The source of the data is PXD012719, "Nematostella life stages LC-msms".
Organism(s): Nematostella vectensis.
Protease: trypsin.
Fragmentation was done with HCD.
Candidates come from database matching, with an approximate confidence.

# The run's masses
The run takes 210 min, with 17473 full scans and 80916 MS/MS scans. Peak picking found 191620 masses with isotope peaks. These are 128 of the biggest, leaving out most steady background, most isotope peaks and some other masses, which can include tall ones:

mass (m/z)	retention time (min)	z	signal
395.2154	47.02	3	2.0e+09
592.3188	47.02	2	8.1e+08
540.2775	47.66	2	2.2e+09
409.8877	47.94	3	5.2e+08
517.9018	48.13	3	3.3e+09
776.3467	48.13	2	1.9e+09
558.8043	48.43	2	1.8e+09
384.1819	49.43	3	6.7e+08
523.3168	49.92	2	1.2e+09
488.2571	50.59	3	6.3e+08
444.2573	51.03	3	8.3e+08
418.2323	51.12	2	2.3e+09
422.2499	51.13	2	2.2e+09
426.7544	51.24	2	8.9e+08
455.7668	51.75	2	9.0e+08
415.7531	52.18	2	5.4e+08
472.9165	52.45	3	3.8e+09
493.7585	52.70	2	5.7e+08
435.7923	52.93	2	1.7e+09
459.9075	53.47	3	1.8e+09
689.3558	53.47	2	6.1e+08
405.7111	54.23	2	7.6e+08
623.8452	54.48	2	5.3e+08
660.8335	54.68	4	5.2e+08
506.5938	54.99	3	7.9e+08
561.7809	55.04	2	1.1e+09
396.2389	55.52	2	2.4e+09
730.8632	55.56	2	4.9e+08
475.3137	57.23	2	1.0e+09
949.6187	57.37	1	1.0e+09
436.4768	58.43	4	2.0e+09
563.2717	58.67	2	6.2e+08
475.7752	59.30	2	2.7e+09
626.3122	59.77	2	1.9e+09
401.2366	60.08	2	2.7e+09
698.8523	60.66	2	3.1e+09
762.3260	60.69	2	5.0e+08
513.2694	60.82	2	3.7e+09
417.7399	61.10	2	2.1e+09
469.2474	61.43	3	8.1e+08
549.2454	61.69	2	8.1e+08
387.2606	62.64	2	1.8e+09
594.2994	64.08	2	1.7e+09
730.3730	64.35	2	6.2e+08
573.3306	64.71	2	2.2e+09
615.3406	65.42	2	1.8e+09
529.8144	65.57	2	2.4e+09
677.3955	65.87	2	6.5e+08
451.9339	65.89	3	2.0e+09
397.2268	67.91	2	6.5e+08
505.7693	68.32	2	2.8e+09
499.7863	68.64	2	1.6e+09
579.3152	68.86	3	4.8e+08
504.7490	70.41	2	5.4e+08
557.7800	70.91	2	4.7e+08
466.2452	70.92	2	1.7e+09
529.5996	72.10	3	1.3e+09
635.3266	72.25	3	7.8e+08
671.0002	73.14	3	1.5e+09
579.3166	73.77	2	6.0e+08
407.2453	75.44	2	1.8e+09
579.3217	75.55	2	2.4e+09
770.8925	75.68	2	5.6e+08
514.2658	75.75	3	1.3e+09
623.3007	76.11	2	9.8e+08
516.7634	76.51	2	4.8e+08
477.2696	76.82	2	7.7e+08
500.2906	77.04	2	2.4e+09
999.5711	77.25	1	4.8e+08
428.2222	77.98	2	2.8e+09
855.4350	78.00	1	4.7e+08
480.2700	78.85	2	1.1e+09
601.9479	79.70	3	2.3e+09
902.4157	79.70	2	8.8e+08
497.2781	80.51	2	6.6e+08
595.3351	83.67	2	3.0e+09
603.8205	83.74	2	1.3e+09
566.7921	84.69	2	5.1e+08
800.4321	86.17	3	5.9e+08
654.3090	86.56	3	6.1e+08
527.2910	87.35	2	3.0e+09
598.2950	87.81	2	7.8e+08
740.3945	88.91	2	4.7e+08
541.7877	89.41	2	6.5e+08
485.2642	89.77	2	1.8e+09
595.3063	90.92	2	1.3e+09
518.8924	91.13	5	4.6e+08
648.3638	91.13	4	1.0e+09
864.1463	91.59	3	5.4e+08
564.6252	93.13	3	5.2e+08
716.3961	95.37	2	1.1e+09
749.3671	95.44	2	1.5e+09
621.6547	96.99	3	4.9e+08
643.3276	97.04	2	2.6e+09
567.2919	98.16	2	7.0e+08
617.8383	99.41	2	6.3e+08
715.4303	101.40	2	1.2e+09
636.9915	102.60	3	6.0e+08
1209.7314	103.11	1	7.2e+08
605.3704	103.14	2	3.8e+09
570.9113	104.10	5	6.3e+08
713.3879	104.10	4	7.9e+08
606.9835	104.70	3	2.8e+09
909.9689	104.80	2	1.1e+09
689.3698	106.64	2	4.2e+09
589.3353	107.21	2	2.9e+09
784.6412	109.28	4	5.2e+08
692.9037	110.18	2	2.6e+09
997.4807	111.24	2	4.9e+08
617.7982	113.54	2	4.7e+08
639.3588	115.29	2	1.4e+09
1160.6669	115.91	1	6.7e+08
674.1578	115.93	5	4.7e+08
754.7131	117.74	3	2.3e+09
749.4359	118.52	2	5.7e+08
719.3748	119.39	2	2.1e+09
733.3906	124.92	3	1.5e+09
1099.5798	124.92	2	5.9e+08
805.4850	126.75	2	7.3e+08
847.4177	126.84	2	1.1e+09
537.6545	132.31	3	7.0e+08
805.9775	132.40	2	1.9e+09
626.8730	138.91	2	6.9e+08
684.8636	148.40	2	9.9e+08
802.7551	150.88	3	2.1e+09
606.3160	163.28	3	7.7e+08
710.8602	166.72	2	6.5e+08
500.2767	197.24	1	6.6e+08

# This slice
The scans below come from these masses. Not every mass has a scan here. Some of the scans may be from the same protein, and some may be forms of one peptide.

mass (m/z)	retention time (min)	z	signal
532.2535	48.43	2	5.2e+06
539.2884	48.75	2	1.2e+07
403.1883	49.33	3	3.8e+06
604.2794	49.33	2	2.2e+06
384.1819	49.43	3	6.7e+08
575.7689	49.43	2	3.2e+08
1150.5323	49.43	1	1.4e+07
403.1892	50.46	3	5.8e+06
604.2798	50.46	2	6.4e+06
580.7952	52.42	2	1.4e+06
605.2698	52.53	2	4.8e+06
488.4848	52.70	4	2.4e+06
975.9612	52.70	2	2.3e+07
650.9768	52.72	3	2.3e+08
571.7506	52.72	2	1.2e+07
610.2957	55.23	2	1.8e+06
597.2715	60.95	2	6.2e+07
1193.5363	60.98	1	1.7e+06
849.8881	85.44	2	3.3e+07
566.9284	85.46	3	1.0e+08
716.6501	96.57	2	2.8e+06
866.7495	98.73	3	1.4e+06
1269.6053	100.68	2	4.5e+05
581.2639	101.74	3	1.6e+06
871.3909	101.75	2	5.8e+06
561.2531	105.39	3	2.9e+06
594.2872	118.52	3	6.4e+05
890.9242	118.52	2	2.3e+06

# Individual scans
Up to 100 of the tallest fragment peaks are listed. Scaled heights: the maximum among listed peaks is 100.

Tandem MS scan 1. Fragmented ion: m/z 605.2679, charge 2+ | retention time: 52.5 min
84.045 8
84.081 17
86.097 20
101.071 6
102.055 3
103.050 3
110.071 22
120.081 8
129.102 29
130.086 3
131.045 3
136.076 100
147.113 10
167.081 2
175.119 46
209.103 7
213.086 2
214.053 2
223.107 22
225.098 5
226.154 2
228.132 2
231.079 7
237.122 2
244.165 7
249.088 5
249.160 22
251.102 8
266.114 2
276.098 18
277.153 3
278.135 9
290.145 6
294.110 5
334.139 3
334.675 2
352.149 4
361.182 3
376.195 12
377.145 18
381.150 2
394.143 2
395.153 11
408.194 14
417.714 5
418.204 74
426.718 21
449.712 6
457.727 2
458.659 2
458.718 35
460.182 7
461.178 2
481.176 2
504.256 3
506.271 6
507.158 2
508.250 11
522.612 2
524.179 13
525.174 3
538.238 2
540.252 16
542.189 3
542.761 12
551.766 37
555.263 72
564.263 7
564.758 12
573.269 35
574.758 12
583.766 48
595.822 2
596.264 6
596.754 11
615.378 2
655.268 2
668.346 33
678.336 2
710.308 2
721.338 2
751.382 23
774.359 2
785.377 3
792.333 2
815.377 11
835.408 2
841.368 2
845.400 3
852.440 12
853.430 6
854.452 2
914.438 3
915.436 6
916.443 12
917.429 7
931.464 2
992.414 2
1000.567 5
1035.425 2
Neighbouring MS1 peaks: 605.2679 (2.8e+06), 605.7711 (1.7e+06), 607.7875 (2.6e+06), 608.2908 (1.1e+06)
Fragment ions:
imm. L/I	86.097
a(1)	103.050
imm. H	110.071
b(1)	131.045
imm. Y	136.076
y(1)	175.119
internal TM(+15.99)-H2O	231.079
internal TM(+15.99)	249.088
a(2)	266.114
b(2)-H2O	276.098
y(5)++	278.135
y(2)	290.145
b(2)	294.110
y(6)++	334.675
y(3)	361.182
y(7)-CH4SO++	376.195
b(3)-H2O	377.145
internal HGAD	381.150
b(3)	395.153
y(7)++	408.194
y(4)	418.204
y(8)-CH4SO++	426.718
y(8)-H2O++	449.712
y(8)++	458.718
y(9)-CH4SO++	508.250
b(4)-H2O	524.179
y(5)-NH3	538.238
y(9)++	540.252
b(4)	542.189
y(5)	555.263
precursor-CH4SO++	573.269
precursor-H2O++	596.264
precursor-NH3++	596.754
b(5)	655.268
y(6)	668.346
y(7)-CH4SO	751.382
b(6)	792.333
y(7)	815.377
b(9)	1035.425
Best hit: (+43.01)-SYTM(+15.99)LHGADR (90%)
Source protein: UMOD/GP2/OIT3-like D8C domain-containing protein (NEMVEDRAFT_v1g200164, A7RPI2)

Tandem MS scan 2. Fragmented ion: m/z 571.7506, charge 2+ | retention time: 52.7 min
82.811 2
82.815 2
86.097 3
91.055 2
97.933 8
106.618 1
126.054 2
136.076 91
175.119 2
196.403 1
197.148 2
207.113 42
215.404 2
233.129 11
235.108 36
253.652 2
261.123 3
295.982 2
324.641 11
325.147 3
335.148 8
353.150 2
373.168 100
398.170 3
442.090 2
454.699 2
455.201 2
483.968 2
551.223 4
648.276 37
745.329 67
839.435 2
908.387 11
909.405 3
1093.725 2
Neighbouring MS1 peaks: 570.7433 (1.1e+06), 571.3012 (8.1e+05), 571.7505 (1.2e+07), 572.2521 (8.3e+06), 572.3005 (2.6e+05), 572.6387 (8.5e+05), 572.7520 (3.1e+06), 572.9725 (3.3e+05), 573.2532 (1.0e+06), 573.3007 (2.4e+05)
Fragment ions:
imm. Y	136.076
y(1)	175.119
a(2)	207.113
internal YP-CO	233.129
b(2)	235.108
internal YP	261.123
y(5)++	324.641
y(2)	335.148
y(6)++	373.168
b(3)	398.170
y(7)++	454.699
y(7)++ 13C	455.201
y(4)	551.223
y(5)	648.276
y(6)	745.329
y(7)	908.387
Best hit: AYYPPSEC(+57.02)R (99%)
Source protein: UMOD/GP2/OIT3-like D8C domain-containing protein (NEMVEDRAFT_v1g200164, A7RPI2)

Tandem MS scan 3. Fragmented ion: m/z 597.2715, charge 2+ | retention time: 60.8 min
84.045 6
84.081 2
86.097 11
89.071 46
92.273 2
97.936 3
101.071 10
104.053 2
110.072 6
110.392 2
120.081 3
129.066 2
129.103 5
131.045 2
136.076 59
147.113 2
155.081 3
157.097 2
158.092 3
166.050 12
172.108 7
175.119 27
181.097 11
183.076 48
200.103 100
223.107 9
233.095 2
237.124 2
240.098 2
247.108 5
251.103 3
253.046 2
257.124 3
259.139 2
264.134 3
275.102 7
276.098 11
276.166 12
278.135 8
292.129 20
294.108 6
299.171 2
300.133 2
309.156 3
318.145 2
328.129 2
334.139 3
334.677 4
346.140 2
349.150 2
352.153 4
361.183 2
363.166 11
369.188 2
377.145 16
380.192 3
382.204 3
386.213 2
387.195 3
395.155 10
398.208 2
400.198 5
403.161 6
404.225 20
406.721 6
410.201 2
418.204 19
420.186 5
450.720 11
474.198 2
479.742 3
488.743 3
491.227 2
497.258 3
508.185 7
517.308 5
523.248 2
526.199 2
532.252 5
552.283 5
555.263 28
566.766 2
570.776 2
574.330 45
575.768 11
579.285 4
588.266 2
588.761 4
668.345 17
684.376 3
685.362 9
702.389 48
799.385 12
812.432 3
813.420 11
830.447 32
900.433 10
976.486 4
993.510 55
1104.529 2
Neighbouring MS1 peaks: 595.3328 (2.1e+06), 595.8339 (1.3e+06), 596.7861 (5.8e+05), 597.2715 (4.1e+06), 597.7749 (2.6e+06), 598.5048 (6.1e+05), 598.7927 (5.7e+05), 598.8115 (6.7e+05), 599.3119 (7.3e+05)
Compared with scan 1, this peptide measures about 15.99 Da lighter. Shared peaks include scan 1's b(3), y(1), y(3), y(4), y(5), y(5)++, y(6) and y(6)++. Shifted by that mass, divided by the ion's charge: scan 1's b(4) to 526.199, y(7) to 799.385, y(7)++ to 400.198, y(8)++ to 450.720, y(9)++ to 532.252.
Fragment ions:
imm. L/I	86.097
imm. M	104.053
imm. H	110.072
b(1)	131.045
imm. Y	136.076
y(1)-NH3	158.092
y(1)	175.119
b(2)-H2O	276.098
y(5)++	278.135
b(2)	294.108
y(6)++	334.677
y(3)	361.183
b(3)-H2O	377.145
b(3)	395.155
y(7)++	400.198
y(4)	418.204
y(8)++	450.720
b(4)-H2O	508.185
y(9)-H2O++	523.248
b(4)	526.199
y(9)++	532.252
y(5)	555.263
precursor-H2O++	588.266
precursor-NH3++	588.761
y(6)	668.345
y(7)	799.385
y(8)	900.433
Best hit: (+43.01)-SYTMLHGADR (85%)
Source protein: UMOD/GP2/OIT3-like D8C domain-containing protein (NEMVEDRAFT_v1g200164, A7RPI2)

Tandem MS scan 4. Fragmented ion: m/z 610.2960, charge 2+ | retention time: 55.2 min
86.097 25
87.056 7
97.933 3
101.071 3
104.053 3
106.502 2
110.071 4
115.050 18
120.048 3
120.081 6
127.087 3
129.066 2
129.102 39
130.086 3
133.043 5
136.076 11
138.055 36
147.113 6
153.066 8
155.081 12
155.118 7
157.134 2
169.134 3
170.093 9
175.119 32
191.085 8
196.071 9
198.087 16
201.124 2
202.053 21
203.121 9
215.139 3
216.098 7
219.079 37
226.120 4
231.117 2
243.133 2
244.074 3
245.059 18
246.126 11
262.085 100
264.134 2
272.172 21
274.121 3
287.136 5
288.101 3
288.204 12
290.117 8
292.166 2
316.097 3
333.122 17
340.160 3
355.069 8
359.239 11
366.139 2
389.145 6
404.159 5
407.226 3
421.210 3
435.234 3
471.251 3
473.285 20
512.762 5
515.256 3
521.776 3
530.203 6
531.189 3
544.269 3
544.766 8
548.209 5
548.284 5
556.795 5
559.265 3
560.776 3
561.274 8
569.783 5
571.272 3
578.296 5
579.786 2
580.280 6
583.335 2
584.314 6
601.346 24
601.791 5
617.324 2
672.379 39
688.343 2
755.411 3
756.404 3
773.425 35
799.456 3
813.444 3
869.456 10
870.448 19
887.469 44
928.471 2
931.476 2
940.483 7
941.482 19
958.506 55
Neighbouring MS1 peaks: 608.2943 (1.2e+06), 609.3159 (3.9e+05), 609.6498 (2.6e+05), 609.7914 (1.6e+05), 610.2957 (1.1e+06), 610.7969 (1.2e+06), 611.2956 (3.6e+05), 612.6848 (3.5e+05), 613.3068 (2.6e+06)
Fragment ions:
imm. L/I	86.097
a(1)	87.056
imm. Q	101.071
imm. M	104.053
b(1)	115.050
y(1)	175.119
internal M(+15.99)A-CO	191.085
b(2)-CH4SO	198.087
internal NT	216.098
internal M(+15.99)A	219.079
b(2)-H2O	244.074
b(2)	262.085
internal ANT	287.136
y(2)	288.204
b(3)	333.122
y(3)	359.239
y(8)-H2O++	435.234
y(4)	473.285
b(5)-H2O	530.203
b(5)-NH3	531.189
y(10)-H2O++	544.269
y(10)-NH3++	544.766
b(5)	548.209
precursor-CH4SO++	578.296
y(5)-NH3	584.314
y(5)	601.346
y(6)	672.379
y(7)-H2O	755.411
y(7)-NH3	756.404
y(7)	773.425
y(8)-H2O	869.456
y(8)-NH3	870.448
y(8)	887.469
y(9)-NH3	941.482
y(9)	958.506
Best hit: (+43.01)-AM(+15.99)ANTAQNALR (80%)
Source protein: UMOD/GP2/OIT3-like D8C domain-containing protein (NEMVEDRAFT_v1g200164, A7RPI2), if the peptide is right

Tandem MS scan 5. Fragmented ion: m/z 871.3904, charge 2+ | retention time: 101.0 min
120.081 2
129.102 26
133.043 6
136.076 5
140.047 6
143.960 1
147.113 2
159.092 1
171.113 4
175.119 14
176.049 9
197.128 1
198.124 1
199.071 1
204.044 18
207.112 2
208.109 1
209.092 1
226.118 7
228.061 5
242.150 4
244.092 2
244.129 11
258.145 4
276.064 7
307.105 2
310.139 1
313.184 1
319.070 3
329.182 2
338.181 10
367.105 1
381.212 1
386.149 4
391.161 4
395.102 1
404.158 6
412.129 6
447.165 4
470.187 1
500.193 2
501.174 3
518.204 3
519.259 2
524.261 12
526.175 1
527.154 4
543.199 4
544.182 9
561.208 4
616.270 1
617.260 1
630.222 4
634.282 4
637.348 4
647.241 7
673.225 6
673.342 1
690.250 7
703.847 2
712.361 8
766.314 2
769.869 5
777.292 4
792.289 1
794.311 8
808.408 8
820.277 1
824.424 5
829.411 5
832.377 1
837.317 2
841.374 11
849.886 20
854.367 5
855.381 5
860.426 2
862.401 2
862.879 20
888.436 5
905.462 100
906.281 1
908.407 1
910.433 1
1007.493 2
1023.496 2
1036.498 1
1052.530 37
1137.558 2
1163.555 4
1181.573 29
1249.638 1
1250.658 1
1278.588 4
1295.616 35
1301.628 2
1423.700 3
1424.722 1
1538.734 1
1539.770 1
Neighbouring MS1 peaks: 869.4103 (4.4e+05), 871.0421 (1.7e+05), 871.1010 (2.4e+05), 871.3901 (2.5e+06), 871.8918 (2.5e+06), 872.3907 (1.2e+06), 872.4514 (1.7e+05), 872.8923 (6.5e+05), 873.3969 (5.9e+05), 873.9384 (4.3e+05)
Fragment ions:
imm. F	120.081
imm. C(cam)	133.043
imm. Y	136.076
imm. W	159.092
y(1)	175.119
a(1)	176.049
b(1)	204.044
internal NE	244.092
internal DK	244.129
b(2)	319.070
y(2)	338.181
internal NEF	391.161
b(3)	447.165
internal KNEF	519.259
y(3)	524.261
b(4)-H2O	543.199
b(4)-NH3	544.182
b(4)	561.208
y(4)	637.348
b(5)-NH3	673.225
b(5)	690.250
y(11)-NH3++	703.847
y(11)++	712.361
y(12)++	769.869
y(6)	808.408
b(6)	837.317
precursor-NH3++	862.879
y(7)-NH3	888.436
y(7)	905.462
y(8)	1052.530
y(9)-H2O	1163.555
y(9)	1181.573
y(10)-NH3	1278.588
y(10)	1295.616
y(11)	1423.700
y(12)	1538.734
Best hit: (+43.01)-C(+57.02)DKNEFPGNLWYR (90%)
Source protein: UMOD/GP2/OIT3-like D8C domain-containing protein (NEMVEDRAFT_v1g200164, A7RPI2)

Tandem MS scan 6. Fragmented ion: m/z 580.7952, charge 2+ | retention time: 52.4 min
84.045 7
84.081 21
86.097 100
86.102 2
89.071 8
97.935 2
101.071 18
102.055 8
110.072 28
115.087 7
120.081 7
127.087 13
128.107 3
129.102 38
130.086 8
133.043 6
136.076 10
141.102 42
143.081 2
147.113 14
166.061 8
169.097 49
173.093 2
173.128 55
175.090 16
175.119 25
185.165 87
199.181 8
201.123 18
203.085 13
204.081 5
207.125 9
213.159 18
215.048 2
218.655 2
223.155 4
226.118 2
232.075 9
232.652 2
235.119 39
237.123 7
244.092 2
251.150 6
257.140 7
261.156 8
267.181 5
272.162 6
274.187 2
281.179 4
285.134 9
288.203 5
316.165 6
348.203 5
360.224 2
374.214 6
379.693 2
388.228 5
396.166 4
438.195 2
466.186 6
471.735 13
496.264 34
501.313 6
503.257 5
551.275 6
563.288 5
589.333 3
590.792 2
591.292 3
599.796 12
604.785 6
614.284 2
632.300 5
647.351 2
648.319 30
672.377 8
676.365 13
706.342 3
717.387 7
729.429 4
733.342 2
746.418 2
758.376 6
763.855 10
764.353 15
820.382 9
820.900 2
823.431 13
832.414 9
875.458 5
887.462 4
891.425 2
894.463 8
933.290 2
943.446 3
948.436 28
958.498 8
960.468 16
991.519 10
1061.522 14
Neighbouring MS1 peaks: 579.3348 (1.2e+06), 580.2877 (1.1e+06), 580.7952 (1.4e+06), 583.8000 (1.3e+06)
Fragment ions:
imm. Q-NH3	84.045
imm. L/I	86.097
imm. Q	101.071
a(2)	175.090
y(1)	175.119
b(2)	203.085
y(2)	288.203
y(6)	672.377
y(8)	887.462
y(9)	958.498
Best hit: AMANTAQNALR (95%)
Source protein: UMOD/GP2/OIT3-like D8C domain-containing protein (NEMVEDRAFT_v1g200164, A7RPI2)

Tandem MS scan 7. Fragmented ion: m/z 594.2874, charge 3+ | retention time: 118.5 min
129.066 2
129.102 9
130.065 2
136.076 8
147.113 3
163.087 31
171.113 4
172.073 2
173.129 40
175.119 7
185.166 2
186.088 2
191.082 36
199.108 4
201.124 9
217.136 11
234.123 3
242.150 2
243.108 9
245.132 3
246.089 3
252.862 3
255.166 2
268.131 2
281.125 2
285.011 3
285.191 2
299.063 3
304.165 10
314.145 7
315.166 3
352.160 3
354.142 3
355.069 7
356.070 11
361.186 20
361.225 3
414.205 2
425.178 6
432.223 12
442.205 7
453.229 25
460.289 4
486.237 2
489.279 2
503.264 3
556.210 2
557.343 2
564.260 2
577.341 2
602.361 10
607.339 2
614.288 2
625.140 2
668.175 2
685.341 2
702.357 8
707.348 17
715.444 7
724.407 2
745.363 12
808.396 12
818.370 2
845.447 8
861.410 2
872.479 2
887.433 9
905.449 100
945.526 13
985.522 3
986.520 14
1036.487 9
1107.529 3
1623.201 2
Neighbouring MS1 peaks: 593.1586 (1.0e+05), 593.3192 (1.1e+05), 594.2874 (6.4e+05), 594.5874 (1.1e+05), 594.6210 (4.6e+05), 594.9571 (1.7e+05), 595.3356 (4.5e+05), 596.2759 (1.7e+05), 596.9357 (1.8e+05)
Fragment ions:
internal GA	129.066
a(1)	163.087
internal LG	171.113
internal GN	172.073
y(1)	175.119
internal NA	186.088
b(1)	191.082
internal PT	199.108
internal LGA	242.150
internal AGN	243.108
b(2)	304.165
internal AAGN	314.145
b(3)	361.186
b(4)	432.223
y(8)++	453.229
y(4)	460.289
b(5)	503.264
y(6)	707.348
b(8)	745.363
y(7)	808.396
y(8)-H2O	887.433
y(8)	905.449
y(9)	1036.487
y(10)	1107.529
Best hit: (+43.01)-FLGAAGNAMPTSC(+57.02)VSVR (90%)
Source protein: a variant or close relative of UMOD/GP2/OIT3-like D8C domain-containing protein (NEMVEDRAFT_v1g200164, A7RPI2)

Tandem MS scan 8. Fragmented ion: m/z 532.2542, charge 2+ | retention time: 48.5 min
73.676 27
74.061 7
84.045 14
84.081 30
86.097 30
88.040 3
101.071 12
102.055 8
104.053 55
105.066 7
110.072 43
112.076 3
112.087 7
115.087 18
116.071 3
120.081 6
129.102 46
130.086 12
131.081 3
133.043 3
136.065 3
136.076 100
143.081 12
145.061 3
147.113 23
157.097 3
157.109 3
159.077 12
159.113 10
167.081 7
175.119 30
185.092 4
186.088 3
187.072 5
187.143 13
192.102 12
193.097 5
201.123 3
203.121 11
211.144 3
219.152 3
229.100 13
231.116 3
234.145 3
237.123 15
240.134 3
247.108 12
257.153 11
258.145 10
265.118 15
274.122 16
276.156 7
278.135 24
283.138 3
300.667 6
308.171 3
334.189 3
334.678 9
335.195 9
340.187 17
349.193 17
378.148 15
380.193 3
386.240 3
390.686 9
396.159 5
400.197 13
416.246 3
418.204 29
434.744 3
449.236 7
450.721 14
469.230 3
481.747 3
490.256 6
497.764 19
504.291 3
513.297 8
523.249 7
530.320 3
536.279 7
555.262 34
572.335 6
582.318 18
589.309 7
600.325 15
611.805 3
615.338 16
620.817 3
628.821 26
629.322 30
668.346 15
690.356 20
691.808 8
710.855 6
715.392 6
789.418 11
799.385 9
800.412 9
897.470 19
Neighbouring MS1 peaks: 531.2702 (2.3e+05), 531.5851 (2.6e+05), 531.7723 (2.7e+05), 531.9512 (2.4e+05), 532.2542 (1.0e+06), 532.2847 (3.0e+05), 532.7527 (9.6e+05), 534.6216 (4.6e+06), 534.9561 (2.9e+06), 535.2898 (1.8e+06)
Relative to scan 3, the neutral mass is about 130.03 Da lighter. Recurring here: scan 3's y(4), y(5), y(5)++, y(6), y(6)++, y(7), y(7)++ and y(8)++. Moved by the same mass: that scan's b(3) to 265.118 (b(2) here), b(4) to 396.159 (b(3) here).
Fragment ions:
imm. T	74.061
imm. L/I	86.097
imm. D	88.040
imm. M	104.053
imm. H	110.072
imm. R-NH3	112.087
imm. Y	136.076
y(1)-H2O	157.109
y(1)	175.119
a(2)	237.123
b(2)-H2O	247.108
b(2)	265.118
y(5)++	278.135
internal LHG	308.171
y(6)++	334.678
b(3)-H2O	378.148
b(3)	396.159
y(7)++	400.197
y(4)	418.204
y(8)++	450.721
precursor-H2O++	523.249
y(5)	555.262
y(6)	668.346
y(7)	799.385
Best hit: YTMLHGADR (99%)
Source protein: UMOD/GP2/OIT3-like D8C domain-containing protein (NEMVEDRAFT_v1g200164, A7RPI2)

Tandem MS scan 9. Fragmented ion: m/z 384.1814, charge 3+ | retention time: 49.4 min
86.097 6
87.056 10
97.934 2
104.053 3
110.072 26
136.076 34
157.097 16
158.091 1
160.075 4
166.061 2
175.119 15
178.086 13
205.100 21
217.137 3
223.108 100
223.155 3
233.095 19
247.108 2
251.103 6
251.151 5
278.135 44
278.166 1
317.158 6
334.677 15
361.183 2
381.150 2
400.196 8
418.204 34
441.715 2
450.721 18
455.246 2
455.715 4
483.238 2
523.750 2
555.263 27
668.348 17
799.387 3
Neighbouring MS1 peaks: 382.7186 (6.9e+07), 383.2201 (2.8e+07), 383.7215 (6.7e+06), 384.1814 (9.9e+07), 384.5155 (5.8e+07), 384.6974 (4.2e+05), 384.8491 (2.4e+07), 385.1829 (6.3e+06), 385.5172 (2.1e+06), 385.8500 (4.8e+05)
Against scan 3, the neutral mass is about 43.01 Da lighter. Shared peaks include that scan's y(4), y(5), y(5)++, y(6), y(6)++, y(7), y(7)++ and y(8)++. Shifted by that mass: that scan's b(2) to 251.103.
Fragment ions:
imm. L/I	86.097
imm. M	104.053
imm. H	110.072
imm. Y	136.076
y(1)-NH3	158.091
y(1)	175.119
a(2)	223.108
internal LH-CO	223.155
b(2)-H2O	233.095
b(2)	251.103
internal LH	251.151
y(5)++	278.135
y(6)++	334.677
y(3)	361.183
internal HGAD	381.150
y(7)++	400.196
y(4)	418.204
y(8)-H2O++	441.715
y(8)++	450.721
internal TMLH	483.238
y(5)	555.263
y(6)	668.348
y(7)	799.387
Best hit: SYTMLHGADR (99%)
Source protein: UMOD/GP2/OIT3-like D8C domain-containing protein (NEMVEDRAFT_v1g200164, A7RPI2)

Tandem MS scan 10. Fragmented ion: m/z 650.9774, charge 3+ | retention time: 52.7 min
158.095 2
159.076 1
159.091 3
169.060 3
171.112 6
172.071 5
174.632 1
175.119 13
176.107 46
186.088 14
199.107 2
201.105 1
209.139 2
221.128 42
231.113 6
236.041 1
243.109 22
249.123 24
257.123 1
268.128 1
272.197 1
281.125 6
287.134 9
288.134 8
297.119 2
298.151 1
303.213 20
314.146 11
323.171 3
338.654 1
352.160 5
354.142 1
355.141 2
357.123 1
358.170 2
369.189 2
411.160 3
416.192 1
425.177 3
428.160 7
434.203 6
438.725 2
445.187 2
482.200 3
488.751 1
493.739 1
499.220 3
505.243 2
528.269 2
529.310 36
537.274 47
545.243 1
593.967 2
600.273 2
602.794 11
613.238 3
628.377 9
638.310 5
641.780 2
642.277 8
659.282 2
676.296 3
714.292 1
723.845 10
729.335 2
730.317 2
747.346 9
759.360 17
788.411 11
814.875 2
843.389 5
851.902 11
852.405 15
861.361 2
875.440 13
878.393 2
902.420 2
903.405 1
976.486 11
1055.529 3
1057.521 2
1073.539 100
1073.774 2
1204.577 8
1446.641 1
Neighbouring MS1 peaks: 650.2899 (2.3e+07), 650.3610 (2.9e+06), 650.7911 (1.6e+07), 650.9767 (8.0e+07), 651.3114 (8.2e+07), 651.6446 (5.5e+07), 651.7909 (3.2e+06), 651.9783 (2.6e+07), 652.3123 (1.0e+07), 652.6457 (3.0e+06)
Fragment ions:
y(1)-NH3	158.095
internal TG	159.076
internal PT-CO	171.112
internal GN	172.071
y(1)	175.119
internal GQ	186.088
internal PT	199.107
a(2)	221.128
b(2)-H2O	231.113
internal AGN	243.109
b(2)	249.123
internal GQA	257.123
internal TGQ	287.134
b(3)-H2O	288.134
y(2)	303.213
internal GQAG	314.146
internal TGQA	358.170
b(4)-H2O	416.192
b(4)	434.203
y(8)++	488.751
b(5)	505.243
y(9)-H2O++	528.269
y(4)	529.310
y(9)++	537.274
y(10)++	602.794
y(5)	628.377
y(11)++	638.310
b(7)-NH3	659.282
b(7)	676.296
y(13)++	723.845
b(8)-H2O	729.335
b(8)-NH3	730.317
b(8)	747.346
y(14)++	759.360
y(6)	788.411
y(15)-NH3++	814.875
y(16)-NH3++	843.389
y(16)++	851.902
y(16)++ 13C	852.405
b(9)-NH3	861.361
y(7)	875.440
y(17)++	902.420
y(8)	976.486
y(9)-H2O	1055.529
y(9)	1073.539
y(10)	1204.577
Best hit: FTGQAGNAMPTSC(+57.02)VPEKR (99%)
Source protein: a variant or close relative of UMOD/GP2/OIT3-like D8C domain-containing protein (NEMVEDRAFT_v1g200164, A7RPI2)

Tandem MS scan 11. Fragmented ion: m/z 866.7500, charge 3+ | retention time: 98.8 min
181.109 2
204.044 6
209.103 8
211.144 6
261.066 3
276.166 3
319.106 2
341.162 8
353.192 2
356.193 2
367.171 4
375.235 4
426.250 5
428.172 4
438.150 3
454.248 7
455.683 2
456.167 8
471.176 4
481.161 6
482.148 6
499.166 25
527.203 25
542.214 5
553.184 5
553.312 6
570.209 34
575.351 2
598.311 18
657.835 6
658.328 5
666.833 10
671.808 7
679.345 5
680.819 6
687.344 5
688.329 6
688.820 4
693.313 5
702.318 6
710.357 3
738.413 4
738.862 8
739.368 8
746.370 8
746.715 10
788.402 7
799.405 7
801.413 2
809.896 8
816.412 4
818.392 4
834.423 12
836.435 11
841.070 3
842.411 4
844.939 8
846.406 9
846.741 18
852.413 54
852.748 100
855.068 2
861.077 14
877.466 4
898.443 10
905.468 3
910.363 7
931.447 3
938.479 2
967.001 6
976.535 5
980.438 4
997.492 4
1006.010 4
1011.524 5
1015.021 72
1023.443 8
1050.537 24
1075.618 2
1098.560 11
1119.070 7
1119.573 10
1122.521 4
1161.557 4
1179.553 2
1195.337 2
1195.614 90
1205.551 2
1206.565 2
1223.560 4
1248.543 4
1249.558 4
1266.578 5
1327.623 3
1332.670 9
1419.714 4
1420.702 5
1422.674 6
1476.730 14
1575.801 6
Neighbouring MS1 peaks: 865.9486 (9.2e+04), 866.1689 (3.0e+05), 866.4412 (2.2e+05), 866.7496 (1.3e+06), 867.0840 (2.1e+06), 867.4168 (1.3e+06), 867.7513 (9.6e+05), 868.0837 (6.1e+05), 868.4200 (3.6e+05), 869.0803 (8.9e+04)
Fragment ions:
internal HA-CO	181.109
b(1)	204.044
internal HA	209.103
b(2)	261.066
y(2)	276.166
internal PGW	341.162
internal GTHA	367.171
y(3)	375.235
internal PGWI	454.248
b(8)++	455.683
a(4)	471.176
b(4)-H2O	481.161
b(4)	499.166
a(5)	542.214
internal PGWIV	553.312
b(5)	570.209
y(5)	575.351
y(10)++	598.311
y(11)-H2O++	657.835
y(11)-NH3++	658.328
y(11)++	666.833
b(13)-H2O++	693.313
b(13)++	702.318
y(12)++	710.357
y(6)	738.413
y(13)++	738.862
y(13)++ 13C	739.368
y(14)++	788.402
y(15)-NH3++	836.435
y(15)++	844.939
precursor-NH3+++	861.077
y(7)	898.443
b(8)	910.363
y(18)-H2O++	1006.010
y(8)	1011.524
y(18)++	1015.021
b(9)	1023.443
y(19)++	1050.537
y(9)	1098.560
y(20)++	1119.070
y(20)++ 13C	1119.573
b(10)	1122.521
b(11)	1179.553
y(10)	1195.614
b(12)-H2O	1248.543
b(12)-H2O 13C	1249.558
b(12)	1266.578
y(11)	1332.670
y(12)	1419.714
y(13)	1476.730
y(14)	1575.801
Best hit: (+43.01)-C(+57.02)GTHAPGWIVGSHPSLC(+57.02)YSLVTR (85%)
Source protein: a variant or close relative of UMOD/GP2/OIT3-like D8C domain-containing protein (NEMVEDRAFT_v1g200164, A7RPI2)

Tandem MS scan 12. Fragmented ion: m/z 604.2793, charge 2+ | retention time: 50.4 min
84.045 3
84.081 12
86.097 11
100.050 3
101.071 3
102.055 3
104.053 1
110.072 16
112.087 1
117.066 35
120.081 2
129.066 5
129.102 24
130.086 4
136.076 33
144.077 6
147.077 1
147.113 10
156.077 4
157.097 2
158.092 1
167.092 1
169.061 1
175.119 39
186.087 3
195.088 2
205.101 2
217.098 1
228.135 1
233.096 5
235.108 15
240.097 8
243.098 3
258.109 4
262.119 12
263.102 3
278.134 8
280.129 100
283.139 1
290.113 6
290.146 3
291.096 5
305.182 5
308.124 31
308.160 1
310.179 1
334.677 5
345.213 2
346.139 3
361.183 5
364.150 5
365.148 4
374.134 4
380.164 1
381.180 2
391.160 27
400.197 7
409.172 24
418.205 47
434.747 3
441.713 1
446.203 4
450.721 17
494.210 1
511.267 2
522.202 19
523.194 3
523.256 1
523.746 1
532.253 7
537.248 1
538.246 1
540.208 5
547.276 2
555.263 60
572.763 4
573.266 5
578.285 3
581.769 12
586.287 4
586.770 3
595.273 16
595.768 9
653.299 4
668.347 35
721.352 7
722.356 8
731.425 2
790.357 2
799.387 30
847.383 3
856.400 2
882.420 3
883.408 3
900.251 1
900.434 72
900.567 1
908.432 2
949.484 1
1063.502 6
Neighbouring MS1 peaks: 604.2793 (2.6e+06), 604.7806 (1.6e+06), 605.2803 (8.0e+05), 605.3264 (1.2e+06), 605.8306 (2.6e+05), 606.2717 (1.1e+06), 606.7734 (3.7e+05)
Compared with scan 9, the neutral mass is about 57.02 Da heavier. The peaks in common include scan 9's y(4), y(5), y(5)++, y(6), y(6)++, y(7), y(7)++ and y(8)++. Moved by the same mass: that scan's b(2) to 308.124.
Fragment ions:
imm. L/I	86.097
internal GA-CO	101.071
imm. M	104.053
imm. H	110.072
imm. R-NH3	112.087
a(1)	117.066
internal GA	129.066
imm. Y	136.076
y(1)-NH3	158.092
internal HG-CO	167.092
y(1)	175.119
internal HG	195.088
internal TM-CO	205.101
internal TM	233.096
y(5)++	278.134
a(2)	280.129
b(2)-H2O	290.113
y(2)	290.146
b(2)	308.124
y(6)++	334.677
y(3)	361.183
a(3)	381.180
b(3)-H2O	391.160
y(7)++	400.197
b(3)	409.172
y(4)	418.205
y(8)-H2O++	441.713
y(8)++	450.721
b(4)-H2O	522.202
y(9)++	532.253
y(5)-H2O	537.248
b(4)	540.208
y(5)	555.263
precursor-H2O++	595.273
precursor-NH3++	595.768
b(5)	653.299
y(6)	668.347
b(6)	790.357
y(7)	799.387
b(7)	847.383
y(8)-H2O	882.420
y(8)-NH3	883.408
y(8)	900.434
y(9)	1063.502
Best hit: (+57.02)-SYTMLHGADR (85%)
Source protein: UMOD/GP2/OIT3-like D8C domain-containing protein (NEMVEDRAFT_v1g200164, A7RPI2)

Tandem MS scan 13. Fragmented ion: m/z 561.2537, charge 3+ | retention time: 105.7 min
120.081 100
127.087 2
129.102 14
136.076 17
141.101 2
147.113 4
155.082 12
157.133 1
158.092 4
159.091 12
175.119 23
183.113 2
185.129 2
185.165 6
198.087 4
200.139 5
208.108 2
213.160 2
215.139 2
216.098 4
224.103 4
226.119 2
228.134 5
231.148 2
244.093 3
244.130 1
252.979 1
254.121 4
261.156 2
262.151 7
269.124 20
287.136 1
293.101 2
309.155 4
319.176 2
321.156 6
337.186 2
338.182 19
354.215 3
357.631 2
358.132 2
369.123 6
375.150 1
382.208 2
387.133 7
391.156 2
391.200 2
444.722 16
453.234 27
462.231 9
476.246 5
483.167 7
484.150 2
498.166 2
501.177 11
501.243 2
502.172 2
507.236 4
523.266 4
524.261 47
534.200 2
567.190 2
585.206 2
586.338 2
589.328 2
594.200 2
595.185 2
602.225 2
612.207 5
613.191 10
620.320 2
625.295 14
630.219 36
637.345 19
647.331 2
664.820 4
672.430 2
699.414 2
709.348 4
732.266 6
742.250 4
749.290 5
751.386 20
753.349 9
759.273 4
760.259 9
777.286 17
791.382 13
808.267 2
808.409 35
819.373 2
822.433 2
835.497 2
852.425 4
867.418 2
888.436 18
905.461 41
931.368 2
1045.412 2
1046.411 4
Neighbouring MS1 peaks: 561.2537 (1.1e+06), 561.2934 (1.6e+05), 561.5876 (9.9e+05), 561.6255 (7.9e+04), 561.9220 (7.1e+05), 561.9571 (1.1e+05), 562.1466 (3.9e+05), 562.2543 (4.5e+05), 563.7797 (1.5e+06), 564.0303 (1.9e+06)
Against scan 5, this peptide measures about 60.03 Da lighter. Recurring here: scan 5's y(1), y(2), y(3), y(4), y(6) and y(7). Shifted by that mass: scan 5's b(3) to 387.133, b(4) to 501.177, b(5) to 630.219, b(6) to 777.286.
Fragment ions:
imm. F	120.081
internal PG-CO	127.087
imm. Y	136.076
internal PG	155.082
y(1)-NH3	158.092
imm. W	159.091
y(1)	175.119
internal NL-CO	200.139
internal NE-CO	216.098
internal NL	228.134
internal NE	244.093
internal DK	244.130
y(3)-NH3++	254.121
internal PGN	269.124
y(4)++	319.176
y(2)-NH3	321.156
y(2)	338.182
b(3)-H2O	369.123
internal PGNL	382.208
b(3)	387.133
y(7)-NH3++	444.722
y(7)++	453.234
b(4)-H2O	483.167
b(4)-NH3	484.150
b(4)	501.177
y(3)-NH3	507.236
y(3)	524.261
a(5)	602.225
b(5)-H2O	612.207
b(5)-NH3	613.191
y(4)-NH3	620.320
b(5)	630.219
y(4)	637.345
a(6)	749.290
y(5)	751.386
b(6)-H2O	759.273
b(6)-NH3	760.259
b(6)	777.286
y(6)-NH3	791.382
y(6)	808.409
y(7)-NH3	888.436
y(7)	905.461
b(8)	931.368
b(9)	1045.412
Best hit: C(+39.99)DKNEFPGNLWYR (70%)
Source protein: UMOD/GP2/OIT3-like D8C domain-containing protein (NEMVEDRAFT_v1g200164, A7RPI2), if the peptide is right

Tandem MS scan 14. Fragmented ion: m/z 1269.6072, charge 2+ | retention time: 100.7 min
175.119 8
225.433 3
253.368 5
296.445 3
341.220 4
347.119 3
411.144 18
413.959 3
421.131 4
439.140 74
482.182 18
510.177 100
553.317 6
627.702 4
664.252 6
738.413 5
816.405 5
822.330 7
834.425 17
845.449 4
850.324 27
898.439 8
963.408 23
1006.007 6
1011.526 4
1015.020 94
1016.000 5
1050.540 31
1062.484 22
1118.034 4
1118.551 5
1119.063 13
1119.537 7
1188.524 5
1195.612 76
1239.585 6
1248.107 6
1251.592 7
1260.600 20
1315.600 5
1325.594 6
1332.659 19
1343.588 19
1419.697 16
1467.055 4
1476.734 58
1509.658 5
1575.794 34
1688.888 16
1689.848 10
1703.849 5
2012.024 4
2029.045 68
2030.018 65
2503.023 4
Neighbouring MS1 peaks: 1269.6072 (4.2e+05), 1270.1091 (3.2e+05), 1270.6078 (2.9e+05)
Compared with scan 11, this peptide measures about 60.03 Da lighter. Recurring here: scan 11's y(10), y(11), y(12), y(13), y(14), y(18)++, y(19)++ and y(20)++. Shifted by that mass: that scan's b(4) to 439.140, b(5) to 510.177, b(8) to 850.324, b(9) to 963.408, b(10) to 1062.484.
Fragment ions:
y(1)	175.119
a(4)	411.144
b(4)-H2O	421.131
b(4)	439.140
a(5)	482.182
b(5)	510.177
internal PGWIV	553.317
b(7)	664.252
y(6)	738.413
a(8)	822.330
b(8)	850.324
y(7)	898.439
b(9)	963.408
y(18)-H2O++	1006.007
y(8)	1011.526
y(18)++	1015.020
y(19)++	1050.540
b(10)	1062.484
y(20)++	1119.063
b(12)-H2O	1188.524
y(10)	1195.612
precursor-H2O++	1260.600
a(13)	1315.600
b(13)-H2O	1325.594
y(11)	1332.659
b(13)	1343.588
y(12)	1419.697
y(13)	1476.734
b(15)-H2O	1509.658
y(14)	1575.794
y(15)	1688.888
y(18)-NH3	2012.024
y(18)	2029.045
Best hit: C(+39.99)GTHAPGWIVGSHPSLC(+57.02)YSLVTR (70%)
Source protein: a variant or close relative of UMOD/GP2/OIT3-like D8C domain-containing protein (NEMVEDRAFT_v1g200164, A7RPI2), if the peptide is right

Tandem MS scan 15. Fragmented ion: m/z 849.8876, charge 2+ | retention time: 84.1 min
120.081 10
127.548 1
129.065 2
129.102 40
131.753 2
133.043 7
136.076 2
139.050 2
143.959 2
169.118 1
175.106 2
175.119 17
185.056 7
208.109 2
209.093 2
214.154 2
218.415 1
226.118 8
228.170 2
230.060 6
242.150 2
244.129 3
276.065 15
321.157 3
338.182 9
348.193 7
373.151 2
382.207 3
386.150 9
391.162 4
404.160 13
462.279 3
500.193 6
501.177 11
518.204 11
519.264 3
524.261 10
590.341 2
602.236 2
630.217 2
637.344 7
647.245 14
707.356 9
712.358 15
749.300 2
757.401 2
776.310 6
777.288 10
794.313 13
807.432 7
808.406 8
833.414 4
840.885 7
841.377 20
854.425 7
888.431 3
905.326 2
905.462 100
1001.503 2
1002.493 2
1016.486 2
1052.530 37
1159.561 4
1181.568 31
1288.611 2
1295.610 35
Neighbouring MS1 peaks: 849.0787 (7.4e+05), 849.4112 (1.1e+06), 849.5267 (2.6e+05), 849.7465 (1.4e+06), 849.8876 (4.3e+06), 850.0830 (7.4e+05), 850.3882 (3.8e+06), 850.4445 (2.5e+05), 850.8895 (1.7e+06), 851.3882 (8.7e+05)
Compared with scan 5, this peptide measures about 43.01 Da lighter. Recurring here: that scan's y(3), y(4), y(6), y(7), y(8), y(9), y(10) and y(11)++. Shifted by that mass: scan 5's b(2) to 276.065, b(3) to 404.160, b(4) to 518.204, b(5) to 647.245, b(6) to 794.313.
Fragment ions:
imm. F	120.081
a(1)	133.043
imm. Y	136.076
y(1)	175.119
internal DK	244.129
b(2)	276.065
y(2)-NH3	321.157
y(2)	338.182
internal NEF-H2O	373.151
internal PGNL	382.207
b(3)-H2O	386.150
internal NEF	391.162
b(3)	404.160
b(4)-H2O	500.193
b(4)-NH3	501.177
b(4)	518.204
y(3)	524.261
b(5)-NH3	630.217
y(4)	637.344
b(5)	647.245
y(11)++	712.358
b(6)-NH3	777.288
b(6)	794.313
y(6)	808.406
precursor-H2O++	840.885
precursor-NH3++	841.377
y(7)-NH3	888.431
y(7)	905.462
y(8)	1052.530
y(9)	1181.568
y(10)	1295.610
Best hit: C(+57.02)DKNEFPGNLWYR (99%)
Source protein: UMOD/GP2/OIT3-like D8C domain-containing protein (NEMVEDRAFT_v1g200164, A7RPI2)
Probable second peptide in the scan: VKENSAQQMQIEGTFFSSGETVK/3 at m/z 849.08, with b(2) 228.170, y(7) 707.356, y(8) 854.425, b(9) 1016.486, y(11) 1159.561, y(12) 1288.611

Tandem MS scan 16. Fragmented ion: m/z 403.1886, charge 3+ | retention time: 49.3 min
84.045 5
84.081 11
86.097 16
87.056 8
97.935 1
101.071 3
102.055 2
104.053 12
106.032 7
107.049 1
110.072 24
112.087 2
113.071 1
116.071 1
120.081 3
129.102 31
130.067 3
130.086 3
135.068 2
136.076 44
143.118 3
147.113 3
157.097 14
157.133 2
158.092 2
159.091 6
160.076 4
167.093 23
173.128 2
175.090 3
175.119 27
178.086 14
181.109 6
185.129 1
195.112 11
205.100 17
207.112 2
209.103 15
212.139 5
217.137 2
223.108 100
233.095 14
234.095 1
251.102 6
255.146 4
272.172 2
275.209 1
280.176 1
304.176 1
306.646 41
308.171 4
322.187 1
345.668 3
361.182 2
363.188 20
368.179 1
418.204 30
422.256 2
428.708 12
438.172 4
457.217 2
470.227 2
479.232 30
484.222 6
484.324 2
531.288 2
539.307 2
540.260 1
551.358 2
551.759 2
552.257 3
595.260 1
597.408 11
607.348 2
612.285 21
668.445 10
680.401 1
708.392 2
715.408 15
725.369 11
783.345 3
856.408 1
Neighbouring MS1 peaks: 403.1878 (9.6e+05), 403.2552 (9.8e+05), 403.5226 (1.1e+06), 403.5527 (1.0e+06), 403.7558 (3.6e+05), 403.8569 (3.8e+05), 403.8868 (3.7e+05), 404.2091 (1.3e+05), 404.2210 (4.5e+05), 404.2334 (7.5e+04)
The same neutral mass as scan 12, at another charge. A modification may sit on another residue here, which would move the fragments between the two sites. Recurring here: that scan's y(1), y(3) and y(4).
Fragment ions:
imm. L/I	86.097
imm. M	104.053
imm. H	110.072
imm. R-NH3	112.087
imm. Y	136.076
y(1)-NH3	158.092
y(1)	175.119
a(2)	223.108
b(2)-H2O	233.095
b(2)	251.102
internal LH(+57.02)-CO	280.176
y(5)++	306.646
internal LH(+57.02)	308.171
y(3)	361.182
y(6)++	363.188
y(4)	418.204
y(7)++	428.708
internal H(+57.02)GAD	438.172
y(8)-H2O++	470.227
y(8)++	479.232
internal TMLH(+57.02)	540.260
y(9)-H2O++	551.759
y(9)-H2O++ 13C	552.257
y(5)-NH3	595.260
y(5)	612.285
y(6)	725.369
y(7)	856.408
Best hit: SYTMLH(+57.02)GADR (90%)
Source protein: UMOD/GP2/OIT3-like D8C domain-containing protein (NEMVEDRAFT_v1g200164, A7RPI2)

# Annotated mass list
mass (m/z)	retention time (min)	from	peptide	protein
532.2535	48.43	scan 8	YTMLHGADR	UMOD/GP2/OIT3-like D8C domain-containing protein (A7RPI2)
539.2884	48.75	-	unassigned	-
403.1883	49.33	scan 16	SYTMLH(+57.02)GADR	UMOD/GP2/OIT3-like D8C domain-containing protein (A7RPI2)
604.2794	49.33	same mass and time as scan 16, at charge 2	SYTMLH(+57.02)GADR	UMOD/GP2/OIT3-like D8C domain-containing protein (A7RPI2)
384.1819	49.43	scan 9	SYTMLHGADR	UMOD/GP2/OIT3-like D8C domain-containing protein (A7RPI2)
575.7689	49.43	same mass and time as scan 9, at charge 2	SYTMLHGADR	UMOD/GP2/OIT3-like D8C domain-containing protein (A7RPI2)
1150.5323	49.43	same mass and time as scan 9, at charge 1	SYTMLHGADR	UMOD/GP2/OIT3-like D8C domain-containing protein (A7RPI2)
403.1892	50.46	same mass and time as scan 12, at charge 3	(+57.02)-SYTMLHGADR	UMOD/GP2/OIT3-like D8C domain-containing protein (A7RPI2)
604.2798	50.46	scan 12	(+57.02)-SYTMLHGADR	UMOD/GP2/OIT3-like D8C domain-containing protein (A7RPI2)
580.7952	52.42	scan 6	AMANTAQNALR	UMOD/GP2/OIT3-like D8C domain-containing protein (A7RPI2)
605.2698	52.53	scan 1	(+43.01)-SYTM(+15.99)LHGADR	UMOD/GP2/OIT3-like D8C domain-containing protein (A7RPI2)
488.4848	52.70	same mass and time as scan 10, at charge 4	FTGQAGNAMPTSC(+57.02)VPEKR	a variant or close relative of UMOD/GP2/OIT3-like D8C domain-containing protein (A7RPI2)
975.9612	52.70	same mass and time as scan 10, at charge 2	FTGQAGNAMPTSC(+57.02)VPEKR	a variant or close relative of UMOD/GP2/OIT3-like D8C domain-containing protein (A7RPI2)
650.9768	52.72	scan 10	FTGQAGNAMPTSC(+57.02)VPEKR	a variant or close relative of UMOD/GP2/OIT3-like D8C domain-containing protein (A7RPI2)
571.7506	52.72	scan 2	AYYPPSEC(+57.02)R	UMOD/GP2/OIT3-like D8C domain-containing protein (A7RPI2)
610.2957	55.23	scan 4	(+43.01)-AM(+15.99)ANTAQNALR (uncertain)	UMOD/GP2/OIT3-like D8C domain-containing protein (A7RPI2), if the peptide is right
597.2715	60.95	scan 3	(+43.01)-SYTMLHGADR	UMOD/GP2/OIT3-like D8C domain-containing protein (A7RPI2)
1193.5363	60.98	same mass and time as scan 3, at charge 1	(+43.01)-SYTMLHGADR	UMOD/GP2/OIT3-like D8C domain-containing protein (A7RPI2)
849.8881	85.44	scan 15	C(+57.02)DKNEFPGNLWYR	UMOD/GP2/OIT3-like D8C domain-containing protein (A7RPI2)
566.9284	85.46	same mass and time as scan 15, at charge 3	C(+57.02)DKNEFPGNLWYR	UMOD/GP2/OIT3-like D8C domain-containing protein (A7RPI2)
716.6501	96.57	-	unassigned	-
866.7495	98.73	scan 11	(+43.01)-C(+57.02)GTHAPGWIVGSHPSLC(+57.02)YSLVTR	a variant or close relative of UMOD/GP2/OIT3-like D8C domain-containing protein (A7RPI2)
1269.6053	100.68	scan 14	C(+39.99)GTHAPGWIVGSHPSLC(+57.02)YSLVTR (uncertain)	a variant or close relative of UMOD/GP2/OIT3-like D8C domain-containing protein (A7RPI2), if the peptide is right
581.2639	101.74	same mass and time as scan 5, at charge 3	(+43.01)-C(+57.02)DKNEFPGNLWYR	UMOD/GP2/OIT3-like D8C domain-containing protein (A7RPI2)
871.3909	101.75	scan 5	(+43.01)-C(+57.02)DKNEFPGNLWYR	UMOD/GP2/OIT3-like D8C domain-containing protein (A7RPI2)
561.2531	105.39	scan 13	C(+39.99)DKNEFPGNLWYR (uncertain)	UMOD/GP2/OIT3-like D8C domain-containing protein (A7RPI2), if the peptide is right
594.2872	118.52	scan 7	(+43.01)-FLGAAGNAMPTSC(+57.02)VSVR	a variant or close relative of UMOD/GP2/OIT3-like D8C domain-containing protein (A7RPI2)
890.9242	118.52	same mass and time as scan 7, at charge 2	(+43.01)-FLGAAGNAMPTSC(+57.02)VSVR	a variant or close relative of UMOD/GP2/OIT3-like D8C domain-containing protein (A7RPI2)

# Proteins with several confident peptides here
- Scans 1, 2, 3, 5, 6, 7, 8, 9, 10, 11, 12, 15 and 16: 8 peptides of UMOD/GP2/OIT3-like D8C domain-containing protein (NEMVEDRAFT_v1g200164, A7RPI2) or of its close relatives. Scans 4, 13 and 14 may belong here too.